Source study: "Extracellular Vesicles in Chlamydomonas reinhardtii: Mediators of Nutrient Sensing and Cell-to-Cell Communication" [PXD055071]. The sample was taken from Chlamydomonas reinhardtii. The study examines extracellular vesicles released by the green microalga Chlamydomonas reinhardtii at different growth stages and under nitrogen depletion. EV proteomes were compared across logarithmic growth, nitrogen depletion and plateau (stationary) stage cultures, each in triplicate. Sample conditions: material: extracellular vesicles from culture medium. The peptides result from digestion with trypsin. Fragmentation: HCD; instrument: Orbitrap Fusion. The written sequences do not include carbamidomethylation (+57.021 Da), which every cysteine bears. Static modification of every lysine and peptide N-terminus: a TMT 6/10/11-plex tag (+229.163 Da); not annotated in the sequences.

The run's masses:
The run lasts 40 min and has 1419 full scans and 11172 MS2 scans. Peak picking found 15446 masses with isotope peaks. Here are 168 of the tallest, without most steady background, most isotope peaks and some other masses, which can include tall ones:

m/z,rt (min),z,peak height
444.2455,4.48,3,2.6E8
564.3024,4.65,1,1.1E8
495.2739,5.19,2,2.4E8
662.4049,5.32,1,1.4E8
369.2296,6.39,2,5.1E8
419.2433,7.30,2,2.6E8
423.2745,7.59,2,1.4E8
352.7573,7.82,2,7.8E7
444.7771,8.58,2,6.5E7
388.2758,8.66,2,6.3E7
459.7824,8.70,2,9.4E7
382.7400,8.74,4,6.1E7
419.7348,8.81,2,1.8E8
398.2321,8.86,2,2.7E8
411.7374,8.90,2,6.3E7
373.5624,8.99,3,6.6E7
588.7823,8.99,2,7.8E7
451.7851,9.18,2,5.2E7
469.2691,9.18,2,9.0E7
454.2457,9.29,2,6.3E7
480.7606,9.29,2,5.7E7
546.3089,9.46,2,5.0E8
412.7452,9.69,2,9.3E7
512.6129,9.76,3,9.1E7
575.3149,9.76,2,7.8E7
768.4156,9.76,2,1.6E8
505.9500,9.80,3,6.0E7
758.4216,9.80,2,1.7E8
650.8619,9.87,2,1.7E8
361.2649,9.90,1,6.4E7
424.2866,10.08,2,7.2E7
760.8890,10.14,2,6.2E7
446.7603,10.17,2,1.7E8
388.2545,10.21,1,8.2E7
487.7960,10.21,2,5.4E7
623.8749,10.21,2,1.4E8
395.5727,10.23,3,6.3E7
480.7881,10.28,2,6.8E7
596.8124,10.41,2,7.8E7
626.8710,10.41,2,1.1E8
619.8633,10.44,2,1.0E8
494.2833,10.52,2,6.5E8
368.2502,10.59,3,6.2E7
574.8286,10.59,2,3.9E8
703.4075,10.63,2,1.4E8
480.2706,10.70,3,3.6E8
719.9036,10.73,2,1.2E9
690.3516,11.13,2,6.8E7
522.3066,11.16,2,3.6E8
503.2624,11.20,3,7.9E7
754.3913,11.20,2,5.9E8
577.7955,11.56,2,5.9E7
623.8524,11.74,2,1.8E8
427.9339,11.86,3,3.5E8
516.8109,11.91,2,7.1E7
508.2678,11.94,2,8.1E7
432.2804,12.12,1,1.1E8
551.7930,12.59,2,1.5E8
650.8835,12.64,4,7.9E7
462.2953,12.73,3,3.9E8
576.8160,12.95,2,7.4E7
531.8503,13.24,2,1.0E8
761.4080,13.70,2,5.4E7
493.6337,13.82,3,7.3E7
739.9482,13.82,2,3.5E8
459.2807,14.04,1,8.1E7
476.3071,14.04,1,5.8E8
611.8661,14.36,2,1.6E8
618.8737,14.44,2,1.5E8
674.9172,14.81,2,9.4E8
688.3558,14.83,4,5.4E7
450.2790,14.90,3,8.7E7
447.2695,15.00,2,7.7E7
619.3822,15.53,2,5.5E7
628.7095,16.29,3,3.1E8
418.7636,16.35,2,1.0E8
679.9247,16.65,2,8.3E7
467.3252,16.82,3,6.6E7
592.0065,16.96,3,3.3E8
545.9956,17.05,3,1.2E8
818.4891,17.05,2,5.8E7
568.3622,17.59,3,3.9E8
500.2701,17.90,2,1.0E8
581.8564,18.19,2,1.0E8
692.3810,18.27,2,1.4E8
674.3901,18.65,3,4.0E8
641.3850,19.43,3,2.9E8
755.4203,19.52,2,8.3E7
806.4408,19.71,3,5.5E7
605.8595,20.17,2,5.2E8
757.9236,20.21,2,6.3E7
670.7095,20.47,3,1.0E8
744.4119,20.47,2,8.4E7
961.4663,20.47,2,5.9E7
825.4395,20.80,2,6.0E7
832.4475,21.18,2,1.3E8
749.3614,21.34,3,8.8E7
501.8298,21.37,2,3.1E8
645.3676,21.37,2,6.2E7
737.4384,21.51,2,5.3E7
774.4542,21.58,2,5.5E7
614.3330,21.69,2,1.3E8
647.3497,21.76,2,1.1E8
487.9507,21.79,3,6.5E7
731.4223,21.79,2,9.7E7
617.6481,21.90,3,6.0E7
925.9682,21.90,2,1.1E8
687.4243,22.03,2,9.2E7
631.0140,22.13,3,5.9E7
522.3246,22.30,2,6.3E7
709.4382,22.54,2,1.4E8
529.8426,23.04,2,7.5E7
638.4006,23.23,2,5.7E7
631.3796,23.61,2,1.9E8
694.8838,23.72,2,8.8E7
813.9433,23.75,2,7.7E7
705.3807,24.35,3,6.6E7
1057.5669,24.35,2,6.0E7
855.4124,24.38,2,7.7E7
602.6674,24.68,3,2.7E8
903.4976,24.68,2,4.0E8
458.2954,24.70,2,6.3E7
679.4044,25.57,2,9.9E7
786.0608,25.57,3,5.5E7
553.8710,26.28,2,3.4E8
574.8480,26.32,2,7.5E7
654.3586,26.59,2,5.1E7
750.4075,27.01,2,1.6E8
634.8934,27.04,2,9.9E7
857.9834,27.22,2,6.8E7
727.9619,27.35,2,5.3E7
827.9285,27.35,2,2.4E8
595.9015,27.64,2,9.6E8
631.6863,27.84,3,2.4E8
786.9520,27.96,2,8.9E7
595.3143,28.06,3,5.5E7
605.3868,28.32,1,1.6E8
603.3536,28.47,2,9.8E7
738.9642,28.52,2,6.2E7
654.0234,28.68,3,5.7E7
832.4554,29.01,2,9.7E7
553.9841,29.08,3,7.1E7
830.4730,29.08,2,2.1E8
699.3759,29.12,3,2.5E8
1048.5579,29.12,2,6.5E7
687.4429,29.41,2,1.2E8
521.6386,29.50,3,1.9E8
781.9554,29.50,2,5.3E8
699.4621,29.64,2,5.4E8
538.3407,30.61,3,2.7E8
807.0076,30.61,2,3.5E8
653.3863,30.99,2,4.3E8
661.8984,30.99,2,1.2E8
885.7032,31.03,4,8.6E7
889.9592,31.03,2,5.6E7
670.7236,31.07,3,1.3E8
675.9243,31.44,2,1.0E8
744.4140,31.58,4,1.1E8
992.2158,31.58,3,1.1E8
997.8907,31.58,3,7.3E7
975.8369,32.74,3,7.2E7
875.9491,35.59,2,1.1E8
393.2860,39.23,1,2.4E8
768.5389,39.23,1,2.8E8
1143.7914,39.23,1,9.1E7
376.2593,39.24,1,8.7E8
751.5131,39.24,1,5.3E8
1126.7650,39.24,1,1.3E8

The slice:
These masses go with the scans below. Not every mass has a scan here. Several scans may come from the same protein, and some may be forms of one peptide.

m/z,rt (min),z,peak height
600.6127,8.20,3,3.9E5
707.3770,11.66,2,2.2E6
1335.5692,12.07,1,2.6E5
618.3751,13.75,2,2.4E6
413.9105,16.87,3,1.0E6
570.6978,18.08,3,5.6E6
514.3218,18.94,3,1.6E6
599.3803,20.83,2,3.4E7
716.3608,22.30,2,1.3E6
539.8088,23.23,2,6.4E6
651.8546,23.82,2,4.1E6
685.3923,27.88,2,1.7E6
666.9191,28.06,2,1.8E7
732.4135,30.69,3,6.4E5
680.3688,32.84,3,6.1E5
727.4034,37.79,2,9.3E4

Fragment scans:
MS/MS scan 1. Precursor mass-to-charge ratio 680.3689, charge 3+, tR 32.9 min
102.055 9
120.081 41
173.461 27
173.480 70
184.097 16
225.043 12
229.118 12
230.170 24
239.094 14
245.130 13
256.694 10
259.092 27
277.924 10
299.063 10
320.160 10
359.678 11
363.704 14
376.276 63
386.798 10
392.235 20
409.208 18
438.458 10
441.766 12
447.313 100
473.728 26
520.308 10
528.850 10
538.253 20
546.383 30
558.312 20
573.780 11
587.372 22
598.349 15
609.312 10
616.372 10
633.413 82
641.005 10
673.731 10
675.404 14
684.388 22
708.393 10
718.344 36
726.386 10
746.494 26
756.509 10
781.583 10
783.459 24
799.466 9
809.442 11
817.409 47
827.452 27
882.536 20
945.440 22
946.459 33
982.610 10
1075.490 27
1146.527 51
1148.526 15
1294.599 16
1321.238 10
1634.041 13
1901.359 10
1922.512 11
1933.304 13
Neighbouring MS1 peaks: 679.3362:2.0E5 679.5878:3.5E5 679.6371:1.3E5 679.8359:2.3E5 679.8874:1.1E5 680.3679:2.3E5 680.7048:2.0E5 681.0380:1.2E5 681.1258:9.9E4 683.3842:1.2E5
Labelled peaks: 376.28 is y1, 447.31 is y2, 546.38 is y3, 633.41 is y4, 746.49 is y5, 558.31 is b3, 718.34 is b4, 817.41 is b5, 946.46 is b6, 1075.49 is b7, 1146.53 is b8, 229.12 is VE internal, 259.09 is EE internal, 102.06 is immonium E, 120.08 is immonium F, 230.17 is intact tag
Top candidate: DNVCVEEAFLSVAK 0.99
Protein: Ras-related protein Rab-1 (CHLRE_15g641800v5, A0A2K3CWV9)

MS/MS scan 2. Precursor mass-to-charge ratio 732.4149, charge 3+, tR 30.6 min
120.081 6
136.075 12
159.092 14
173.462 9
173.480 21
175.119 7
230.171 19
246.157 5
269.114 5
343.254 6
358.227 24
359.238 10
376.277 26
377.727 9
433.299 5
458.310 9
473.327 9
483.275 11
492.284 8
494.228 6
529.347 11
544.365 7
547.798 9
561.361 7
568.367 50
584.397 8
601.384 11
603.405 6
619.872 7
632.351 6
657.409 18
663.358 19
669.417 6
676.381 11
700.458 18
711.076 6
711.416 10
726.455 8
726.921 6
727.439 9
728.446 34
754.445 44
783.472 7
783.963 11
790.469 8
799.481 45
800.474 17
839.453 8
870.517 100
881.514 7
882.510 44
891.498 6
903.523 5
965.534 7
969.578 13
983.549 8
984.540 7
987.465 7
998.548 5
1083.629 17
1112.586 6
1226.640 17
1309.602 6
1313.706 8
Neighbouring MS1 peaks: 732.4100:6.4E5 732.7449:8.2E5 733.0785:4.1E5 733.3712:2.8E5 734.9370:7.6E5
Labelled peaks: 175.12 is y1, 246.16 is y2, 359.24 is y3, 458.31 is y4, 529.35 is y5, 657.41 is y6, 728.45 is y7, 799.48 is y8, 870.52 is y9, 969.58 is y10, 1083.63 is y11, 1313.71 is y13, 358.23 is b1, 568.37 is b3, 754.45 is b4, 882.51 is b5, 983.55 is b6, 1112.59 is b7, 1226.64 is b8, 711.42 is y7-17, 965.53 is b6-18, 726.46 is a4, 159.09 is immonium W, 230.17 is intact tag
Top candidate: QPLWQTENVAAAQAVLAR 0.90
Protein: Uncharacterized protein (CHLRE_16g691450v5, A0A2K3CSK3)

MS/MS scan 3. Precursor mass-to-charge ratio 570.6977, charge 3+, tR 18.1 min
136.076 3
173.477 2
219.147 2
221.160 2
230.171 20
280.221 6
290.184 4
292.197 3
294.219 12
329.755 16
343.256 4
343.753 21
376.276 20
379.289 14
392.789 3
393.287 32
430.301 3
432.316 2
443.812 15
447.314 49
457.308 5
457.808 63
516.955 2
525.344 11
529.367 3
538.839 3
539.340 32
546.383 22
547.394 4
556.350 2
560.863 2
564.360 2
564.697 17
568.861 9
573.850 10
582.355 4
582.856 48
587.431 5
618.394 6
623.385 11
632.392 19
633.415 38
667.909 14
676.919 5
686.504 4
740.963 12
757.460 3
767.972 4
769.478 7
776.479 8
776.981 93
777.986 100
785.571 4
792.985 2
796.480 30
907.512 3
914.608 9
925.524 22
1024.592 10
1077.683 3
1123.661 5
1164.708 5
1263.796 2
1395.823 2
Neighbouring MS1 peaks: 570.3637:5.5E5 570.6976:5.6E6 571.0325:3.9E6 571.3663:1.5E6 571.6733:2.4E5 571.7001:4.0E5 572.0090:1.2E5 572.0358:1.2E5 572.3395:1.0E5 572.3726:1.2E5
Labelled peaks: 376.28 is y1, 447.31 is y2, 546.38 is y3, 633.42 is y4, 796.48 is y5, 925.52 is y6, 1024.59 is y7, 1123.66 is y8, 587.43 is b1, 294.22 is b1(2+), 686.50 is b2, 343.75 is b2(2+), 785.57 is b3, 393.29 is b3(2+), 914.61 is b4, 457.81 is b4(2+), 1077.68 is b5, 539.34 is b5(2+), 1164.71 is b6, 582.86 is b6(2+), 632.39 is b7(2+), 667.91 is b8(2+), 907.51 is y6-18, 573.85 is b6-18(2+), 623.39 is b7-18(2+), 564.70 is parent-18(3+), 136.08 is immonium Y, 230.17 is intact tag
Top candidate: KVVEYSVAK 0.99
Protein: GTP-binding protein YPTC1 (YPTC1, Q39571)

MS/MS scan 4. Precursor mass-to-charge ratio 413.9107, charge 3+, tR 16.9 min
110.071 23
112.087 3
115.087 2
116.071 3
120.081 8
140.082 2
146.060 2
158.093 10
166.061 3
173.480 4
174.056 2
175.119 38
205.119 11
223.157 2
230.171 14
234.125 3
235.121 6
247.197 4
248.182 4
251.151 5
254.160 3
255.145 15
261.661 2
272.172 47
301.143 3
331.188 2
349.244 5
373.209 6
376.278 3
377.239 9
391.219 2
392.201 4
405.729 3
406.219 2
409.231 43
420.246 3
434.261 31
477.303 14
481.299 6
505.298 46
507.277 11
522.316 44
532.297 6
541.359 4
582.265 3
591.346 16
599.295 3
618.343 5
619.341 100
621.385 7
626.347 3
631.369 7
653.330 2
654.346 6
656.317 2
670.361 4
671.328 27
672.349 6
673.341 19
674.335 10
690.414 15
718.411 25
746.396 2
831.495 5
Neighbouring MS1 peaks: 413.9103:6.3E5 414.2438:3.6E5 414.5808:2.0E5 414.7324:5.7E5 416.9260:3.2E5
Labelled peaks: 175.12 is y1, 272.17 is y2, 409.23 is y3, 205.12 is y3(2+), 522.32 is y4, 261.66 is y4(2+), 621.39 is y5, 377.24 is b1, 434.26 is b2, 505.30 is b3, 619.34 is b4, 718.41 is b5, 831.50 is b6, 158.09 is y1-17, 254.16 is y2-18, 255.15 is y2-17, 391.22 is y3-18, 392.20 is y3-17, 349.24 is a1, 477.30 is a3, 591.35 is a4, 690.41 is a5, 223.16 is LH-28 internal, 235.12 is HP internal, 251.15 is LH internal, 110.07 is immonium H, 112.09 is immonium R-17, 120.08 is immonium F, 230.17 is intact tag
Top candidate: FGANVLHPR 0.99
Protein: ACT domain-containing protein (CHLRE_18g749447v5, A0A2K3CNJ5)

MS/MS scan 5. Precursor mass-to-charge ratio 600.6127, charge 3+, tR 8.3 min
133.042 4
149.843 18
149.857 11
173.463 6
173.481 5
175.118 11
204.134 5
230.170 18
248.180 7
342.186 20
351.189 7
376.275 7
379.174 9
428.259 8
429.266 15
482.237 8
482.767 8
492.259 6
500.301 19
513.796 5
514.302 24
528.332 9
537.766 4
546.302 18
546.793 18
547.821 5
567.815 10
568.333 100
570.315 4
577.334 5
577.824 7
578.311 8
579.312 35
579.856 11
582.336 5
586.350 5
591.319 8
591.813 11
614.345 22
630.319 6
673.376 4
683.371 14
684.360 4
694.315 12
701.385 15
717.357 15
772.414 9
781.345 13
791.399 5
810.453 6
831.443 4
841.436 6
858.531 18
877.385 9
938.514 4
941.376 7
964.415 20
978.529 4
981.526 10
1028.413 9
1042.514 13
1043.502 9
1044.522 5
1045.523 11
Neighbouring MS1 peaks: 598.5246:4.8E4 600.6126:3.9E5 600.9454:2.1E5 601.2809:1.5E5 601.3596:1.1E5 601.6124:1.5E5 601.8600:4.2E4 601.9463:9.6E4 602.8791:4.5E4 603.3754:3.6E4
Labelled peaks: 175.12 is y1, 379.17 is y3, 492.26 is y4, 694.32 is y6, 781.35 is y7, 941.38 is y8, 1028.41 is y9, 429.27 is b3, 500.30 is b4, 614.35 is b5, 772.41 is b7, 428.26 is y4-64, 630.32 is y6-64, 877.39 is y8-64, 964.42 is y9-64, 683.37 is b6-18, 841.44 is b8-18, 586.35 is a5, 133.04 is immonium C(cam), 230.17 is intact tag
Top candidate: AGAANSASCSSDLGM[+15.9949]R 0.99
Protein: Pherophorin domain-containing protein (CHLRE_02g142650v5, A0A2K3E425)

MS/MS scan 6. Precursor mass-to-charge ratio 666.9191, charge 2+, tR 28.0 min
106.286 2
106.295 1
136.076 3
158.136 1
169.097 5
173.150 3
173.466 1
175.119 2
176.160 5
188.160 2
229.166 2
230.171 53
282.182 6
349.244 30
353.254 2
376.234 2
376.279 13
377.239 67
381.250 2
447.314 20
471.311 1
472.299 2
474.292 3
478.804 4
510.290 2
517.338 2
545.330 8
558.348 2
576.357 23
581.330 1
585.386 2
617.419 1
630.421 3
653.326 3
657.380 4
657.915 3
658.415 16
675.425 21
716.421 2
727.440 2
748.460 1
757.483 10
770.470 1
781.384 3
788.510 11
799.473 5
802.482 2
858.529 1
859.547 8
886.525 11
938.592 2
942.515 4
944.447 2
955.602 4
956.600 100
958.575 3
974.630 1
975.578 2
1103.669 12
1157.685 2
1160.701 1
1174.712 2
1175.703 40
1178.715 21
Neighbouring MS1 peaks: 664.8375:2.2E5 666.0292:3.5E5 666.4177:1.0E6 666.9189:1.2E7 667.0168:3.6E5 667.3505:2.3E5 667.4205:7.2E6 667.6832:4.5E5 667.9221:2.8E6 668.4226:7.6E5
Labelled peaks: 376.28 is y1, 447.31 is y2, 576.36 is y3, 675.43 is y4, 788.51 is y5, 859.55 is y6, 956.60 is y7, 478.80 is y7(2+), 377.24 is b1, 474.29 is b2, 545.33 is b3, 658.42 is b4, 757.48 is b5, 886.53 is b6, 558.35 is y3-18, 938.59 is y7-18, 349.24 is a1, 517.34 is a3, 630.42 is a4, 858.53 is a6, 657.92 is parent-18(2+), 169.10 is PA internal, 282.18 is PAL internal, 381.25 is PALV internal, 510.29 is PALVE internal, 581.33 is PALVEA internal, 230.17 is intact tag
Top candidate: FPALVEAK 0.99
Protein: Uncharacterized protein (CHLRE_16g691450v5, A0A2K3CSK3)

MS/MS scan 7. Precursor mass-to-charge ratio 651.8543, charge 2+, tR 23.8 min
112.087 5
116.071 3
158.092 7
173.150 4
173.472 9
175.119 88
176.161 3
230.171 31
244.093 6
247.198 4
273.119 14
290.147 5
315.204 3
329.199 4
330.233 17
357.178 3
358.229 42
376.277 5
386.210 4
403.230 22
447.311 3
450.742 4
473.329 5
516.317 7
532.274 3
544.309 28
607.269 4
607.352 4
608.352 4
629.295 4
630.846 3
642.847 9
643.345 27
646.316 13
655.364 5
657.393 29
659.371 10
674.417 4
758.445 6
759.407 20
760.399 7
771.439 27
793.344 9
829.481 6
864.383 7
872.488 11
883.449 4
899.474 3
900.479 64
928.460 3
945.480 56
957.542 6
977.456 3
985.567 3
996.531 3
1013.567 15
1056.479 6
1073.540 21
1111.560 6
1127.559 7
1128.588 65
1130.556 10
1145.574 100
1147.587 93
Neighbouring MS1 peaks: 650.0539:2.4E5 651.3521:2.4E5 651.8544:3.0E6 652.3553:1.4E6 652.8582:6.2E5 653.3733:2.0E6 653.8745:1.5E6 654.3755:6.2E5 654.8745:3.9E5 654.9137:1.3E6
Labelled peaks: 175.12 is y1, 290.15 is y2, 403.23 is y3, 532.27 is y4, 646.32 is y5, 759.41 is y6, 945.48 is y7, 358.23 is b1, 544.31 is b2, 657.39 is b3, 771.44 is b4, 900.48 is b5, 1013.57 is b6, 1128.59 is b7, 158.09 is y1-17, 273.12 is y2-17, 629.30 is y5-17, 928.46 is y7-17, 883.45 is b5-17, 996.53 is b6-17, 1111.56 is b7-17, 330.23 is a1, 516.32 is a2, 872.49 is a5, 985.57 is a6, 642.85 is parent-18(2+), 643.35 is parent-17(2+), 244.09 is NE internal, 357.18 is LNE internal, 112.09 is immonium R-17, 230.17 is intact tag
Top candidate: QWLNEIDR 0.99
Protein: GTP-binding protein YPTC1 (YPTC1, Q39571)

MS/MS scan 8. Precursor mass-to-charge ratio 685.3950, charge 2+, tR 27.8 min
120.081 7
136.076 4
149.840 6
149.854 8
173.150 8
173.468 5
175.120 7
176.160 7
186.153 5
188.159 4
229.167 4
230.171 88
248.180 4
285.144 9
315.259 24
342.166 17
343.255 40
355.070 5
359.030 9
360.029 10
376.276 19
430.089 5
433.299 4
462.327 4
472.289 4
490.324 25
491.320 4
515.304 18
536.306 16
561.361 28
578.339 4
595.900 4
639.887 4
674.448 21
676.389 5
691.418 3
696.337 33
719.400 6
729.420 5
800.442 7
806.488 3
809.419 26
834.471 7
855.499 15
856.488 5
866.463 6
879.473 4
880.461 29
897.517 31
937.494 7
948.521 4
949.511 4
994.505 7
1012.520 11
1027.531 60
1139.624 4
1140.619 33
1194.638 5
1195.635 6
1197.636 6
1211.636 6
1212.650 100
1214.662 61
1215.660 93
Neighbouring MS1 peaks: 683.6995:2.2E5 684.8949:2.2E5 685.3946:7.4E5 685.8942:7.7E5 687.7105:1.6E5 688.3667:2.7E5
Labelled peaks: 376.28 is y1, 536.31 is y2, 696.34 is y3, 809.42 is y4, 880.46 is y5, 1027.53 is y6, 343.26 is b1, 490.32 is b2, 561.36 is b3, 674.45 is b4, 834.47 is b5, 994.51 is b6, 315.26 is a1, 462.33 is a2, 676.39 is parent-18(2+), 120.08 is immonium F, 230.17 is intact tag
Top candidate: LFALCCK 0.90
Protein: ACT domain-containing protein (CHLRE_18g749447v5, A0A2K3CNJ5)

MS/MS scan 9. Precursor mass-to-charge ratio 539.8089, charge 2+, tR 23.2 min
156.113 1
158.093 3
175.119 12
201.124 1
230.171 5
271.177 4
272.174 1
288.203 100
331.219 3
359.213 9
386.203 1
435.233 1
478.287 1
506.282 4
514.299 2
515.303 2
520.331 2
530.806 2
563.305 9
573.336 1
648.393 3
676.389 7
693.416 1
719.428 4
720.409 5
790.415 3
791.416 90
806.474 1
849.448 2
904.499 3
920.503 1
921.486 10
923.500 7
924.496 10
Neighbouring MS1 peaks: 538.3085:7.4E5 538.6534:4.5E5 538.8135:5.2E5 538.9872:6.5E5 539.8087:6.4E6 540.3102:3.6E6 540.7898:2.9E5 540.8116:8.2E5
Labelled peaks: 175.12 is y1, 288.20 is y2, 573.34 is y5, 720.41 is y6, 359.21 is b1, 506.28 is b2, 563.31 is b3, 676.39 is b4, 791.42 is b5, 904.50 is b6, 158.09 is y1-17, 271.18 is y2-17, 386.20 is y3-17, 331.22 is a1, 478.29 is a2, 648.39 is a4, 530.81 is parent-18(2+), 230.17 is intact tag
Top candidate: EFGIDLR 0.98
Protein: ACT domain-containing protein (CHLRE_18g749447v5, A0A2K3CNJ5)

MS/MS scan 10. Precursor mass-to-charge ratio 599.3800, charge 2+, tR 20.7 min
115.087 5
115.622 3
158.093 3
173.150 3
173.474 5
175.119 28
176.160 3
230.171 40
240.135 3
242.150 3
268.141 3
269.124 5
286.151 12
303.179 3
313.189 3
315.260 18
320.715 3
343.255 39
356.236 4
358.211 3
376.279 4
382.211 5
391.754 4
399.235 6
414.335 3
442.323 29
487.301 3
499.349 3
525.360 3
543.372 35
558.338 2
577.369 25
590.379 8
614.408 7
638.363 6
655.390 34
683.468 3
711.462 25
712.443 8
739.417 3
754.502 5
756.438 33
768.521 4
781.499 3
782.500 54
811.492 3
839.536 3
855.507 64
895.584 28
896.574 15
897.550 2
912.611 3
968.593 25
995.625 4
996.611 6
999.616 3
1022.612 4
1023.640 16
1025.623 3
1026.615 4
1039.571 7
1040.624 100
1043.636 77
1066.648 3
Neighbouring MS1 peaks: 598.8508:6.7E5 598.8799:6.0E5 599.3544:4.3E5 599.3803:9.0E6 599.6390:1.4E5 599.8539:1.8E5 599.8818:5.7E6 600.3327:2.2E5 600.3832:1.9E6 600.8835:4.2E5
Labelled peaks: 175.12 is y1, 303.18 is y2, 487.30 is y4, 558.34 is y5, 655.39 is y6, 756.44 is y7, 855.51 is y8, 343.26 is b1, 442.32 is b2, 543.37 is b3, 711.46 is b5, 782.50 is b6, 895.58 is b7, 1023.64 is b8, 158.09 is y1-17, 286.15 is y2-17, 399.24 is y3-17, 638.36 is y6-17, 739.42 is y7-17, 525.36 is b3-18, 315.26 is a1, 683.47 is a5, 754.50 is a6, 590.38 is parent-18(2+), 240.14 is PAA internal, 242.15 is LQ internal, 313.19 is ALQ internal, 230.17 is intact tag
Top candidate: LVTPAALQR 0.99
Protein: 40S ribosomal protein S6 (CHLRE_09g400650v5, A8J1G8)

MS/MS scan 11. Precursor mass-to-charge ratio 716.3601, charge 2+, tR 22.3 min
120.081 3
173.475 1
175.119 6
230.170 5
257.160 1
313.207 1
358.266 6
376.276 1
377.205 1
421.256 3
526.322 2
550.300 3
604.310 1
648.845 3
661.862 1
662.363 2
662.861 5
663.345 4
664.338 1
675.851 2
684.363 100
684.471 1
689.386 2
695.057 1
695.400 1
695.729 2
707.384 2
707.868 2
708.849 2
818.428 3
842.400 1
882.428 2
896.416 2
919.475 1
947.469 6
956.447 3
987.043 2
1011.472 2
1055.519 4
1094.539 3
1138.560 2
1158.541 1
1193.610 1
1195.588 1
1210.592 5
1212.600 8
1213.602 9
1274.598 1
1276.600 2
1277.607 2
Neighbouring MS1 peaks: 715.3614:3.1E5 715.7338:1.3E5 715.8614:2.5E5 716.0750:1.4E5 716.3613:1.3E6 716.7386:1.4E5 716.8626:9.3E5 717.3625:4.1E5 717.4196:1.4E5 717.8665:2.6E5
Labelled peaks: 175.12 is y1, 421.26 is y3, 550.30 is y4, 842.40 is y6, 956.45 is y7, 1055.52 is y8, 377.21 is b1, 882.43 is b5, 1011.47 is b6, 1158.54 is b7, 257.16 is y2-17, 526.32 is b3-64, 689.39 is b4-64, 818.43 is b5-64, 947.47 is b6-64, 1094.54 is b7-64, 1193.61 is b8-64, 684.36 is parent-64(2+), 120.08 is immonium F, 230.17 is intact tag
Top candidate: M[+15.9949]VNYEEFVR 0.90
Protein: EF-hand domain-containing protein (CHLRE_03g178350v5, A0A2K3DXK0)

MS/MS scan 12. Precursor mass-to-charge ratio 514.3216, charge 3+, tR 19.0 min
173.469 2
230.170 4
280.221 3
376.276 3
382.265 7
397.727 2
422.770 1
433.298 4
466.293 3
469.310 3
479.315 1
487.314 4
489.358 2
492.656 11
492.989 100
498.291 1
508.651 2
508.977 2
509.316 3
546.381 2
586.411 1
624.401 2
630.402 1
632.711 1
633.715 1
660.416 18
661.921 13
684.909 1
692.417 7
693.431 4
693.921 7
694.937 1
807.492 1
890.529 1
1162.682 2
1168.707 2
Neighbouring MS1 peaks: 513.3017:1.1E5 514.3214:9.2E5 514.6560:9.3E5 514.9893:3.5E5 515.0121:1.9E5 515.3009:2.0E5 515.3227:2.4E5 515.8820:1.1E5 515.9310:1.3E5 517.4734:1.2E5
Labelled peaks: 376.28 is y1, 433.30 is y2, 546.38 is y3, 807.49 is y5, 498.29 is b4(2+), 890.53 is y6-64, 492.99 is parent-64(3+), 508.65 is parent-17(3+), 230.17 is intact tag
Top candidate: KM[+15.9949]FNLGK 0.90
Protein: 40S ribosomal protein S6 (CHLRE_09g400650v5, A8J1G8)

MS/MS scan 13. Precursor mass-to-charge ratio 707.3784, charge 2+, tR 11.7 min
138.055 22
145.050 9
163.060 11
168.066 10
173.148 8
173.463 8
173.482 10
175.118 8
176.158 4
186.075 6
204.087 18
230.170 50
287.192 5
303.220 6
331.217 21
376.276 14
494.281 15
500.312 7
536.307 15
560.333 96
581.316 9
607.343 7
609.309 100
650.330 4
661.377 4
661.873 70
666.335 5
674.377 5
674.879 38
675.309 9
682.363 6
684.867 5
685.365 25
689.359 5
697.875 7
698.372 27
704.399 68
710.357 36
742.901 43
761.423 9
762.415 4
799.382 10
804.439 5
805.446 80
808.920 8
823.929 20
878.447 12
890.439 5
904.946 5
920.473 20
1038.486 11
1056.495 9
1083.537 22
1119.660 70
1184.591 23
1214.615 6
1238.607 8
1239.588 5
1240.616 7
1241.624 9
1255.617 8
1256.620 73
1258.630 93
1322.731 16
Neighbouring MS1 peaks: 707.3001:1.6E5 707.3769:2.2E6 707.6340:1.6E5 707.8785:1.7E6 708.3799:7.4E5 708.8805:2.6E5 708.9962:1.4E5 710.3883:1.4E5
Labelled peaks: 376.28 is y1, 536.31 is y2, 607.34 is y3, 704.40 is y4, 805.45 is y5, 920.47 is y6, 1083.54 is y7, 331.22 is b1, 494.28 is b2, 609.31 is b3, 710.36 is b4, 878.45 is b6, 1038.49 is b7, 303.22 is a1, 581.32 is a3, 682.36 is a4, 698.37 is parent-18(2+), 230.17 is intact tag
Top candidate: TYDTPACK 0.99
Protein: Uncharacterized protein (CHLRE_10g448900v5, A0A2K3DB26)

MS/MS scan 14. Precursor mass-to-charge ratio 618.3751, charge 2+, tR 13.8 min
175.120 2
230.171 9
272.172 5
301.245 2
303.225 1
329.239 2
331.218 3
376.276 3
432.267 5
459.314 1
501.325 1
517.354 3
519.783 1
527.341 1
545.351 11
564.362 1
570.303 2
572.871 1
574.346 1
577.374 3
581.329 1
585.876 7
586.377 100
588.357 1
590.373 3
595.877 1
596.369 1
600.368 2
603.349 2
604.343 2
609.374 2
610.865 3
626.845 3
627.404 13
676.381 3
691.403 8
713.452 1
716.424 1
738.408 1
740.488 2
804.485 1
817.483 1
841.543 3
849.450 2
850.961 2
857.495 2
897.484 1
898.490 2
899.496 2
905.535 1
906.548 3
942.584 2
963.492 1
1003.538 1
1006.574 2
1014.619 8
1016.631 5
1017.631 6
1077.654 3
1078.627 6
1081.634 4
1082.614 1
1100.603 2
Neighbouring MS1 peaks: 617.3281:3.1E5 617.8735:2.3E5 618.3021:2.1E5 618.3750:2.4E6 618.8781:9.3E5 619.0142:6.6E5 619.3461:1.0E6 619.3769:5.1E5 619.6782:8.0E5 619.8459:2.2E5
Labelled peaks: 376.28 is y1, 691.40 is y4, 804.49 is y5, 905.54 is y6, 331.22 is b1, 432.27 is b2, 545.35 is b3, 459.31 is y2-64, 627.40 is y4-64, 740.49 is y5-64, 841.54 is y6-64, 527.34 is b3-18, 303.23 is a1, 517.35 is a3, 586.38 is parent-64(2+), 609.37 is parent-18(2+), 230.17 is intact tag
Top candidate: TTLPAM[+15.9949]K 0.90
Protein: ACT domain-containing protein (CHLRE_18g749447v5, A0A2K3CNJ5)

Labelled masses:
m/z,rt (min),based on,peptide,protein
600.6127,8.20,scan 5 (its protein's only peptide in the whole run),AGAANSASCSSDLGM[+15.9949]R,Pherophorin domain-containing protein (A0A2K3E425) (rests on one peptide)
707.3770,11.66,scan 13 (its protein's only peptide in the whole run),TYDTPACK,Uncharacterized protein (A0A2K3DB26) (rests on one peptide)
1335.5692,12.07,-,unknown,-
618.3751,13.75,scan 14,TTLPAM[+15.9949]K,ACT domain-containing protein (A0A2K3CNJ5)
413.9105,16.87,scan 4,FGANVLHPR,ACT domain-containing protein (A0A2K3CNJ5)
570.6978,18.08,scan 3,KVVEYSVAK,YPTC1
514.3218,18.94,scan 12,KM[+15.9949]FNLGK,40S ribosomal protein S6 (A8J1G8)
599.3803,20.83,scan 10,LVTPAALQR,40S ribosomal protein S6 (A8J1G8)
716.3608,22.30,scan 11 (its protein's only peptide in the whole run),M[+15.9949]VNYEEFVR,EF-hand domain-containing protein (A0A2K3DXK0) (rests on one peptide)
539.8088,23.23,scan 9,EFGIDLR,ACT domain-containing protein (A0A2K3CNJ5)
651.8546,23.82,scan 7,QWLNEIDR,YPTC1
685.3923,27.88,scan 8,LFALCCK,ACT domain-containing protein (A0A2K3CNJ5)
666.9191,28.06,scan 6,FPALVEAK,Uncharacterized protein (A0A2K3CSK3)
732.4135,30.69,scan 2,QPLWQTENVAAAQAVLAR,Uncharacterized protein (A0A2K3CSK3)
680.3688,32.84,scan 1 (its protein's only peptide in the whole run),DNVCVEEAFLSVAK,Ras-related protein Rab-1 (A0A2K3CWV9) (rests on one peptide)
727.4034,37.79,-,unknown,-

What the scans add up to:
- Scans 2 and 6: 2 peptides of Uncharacterized protein (CHLRE_16g691450v5, A0A2K3CSK3). These scans cover residues 137-154 and 648-655 of its 680 residues.
- Scans 3 and 7: 2 peptides of GTP-binding protein YPTC1 (YPTC1, Q39571). These scans cover residues 101-108 and 129-137 of its 203 residues.
- Scans 4, 8, 9 and 14: 4 peptides of ACT domain-containing protein (CHLRE_18g749447v5, A0A2K3CNJ5). These scans cover residues 224-230, 355-370 and 594-600 of its 923 residues.
- Scans 10 and 12: 2 peptides of 40S ribosomal protein S6 (CHLRE_09g400650v5, A8J1G8). These scans cover residues 145-151 and 183-191 of its 248 residues.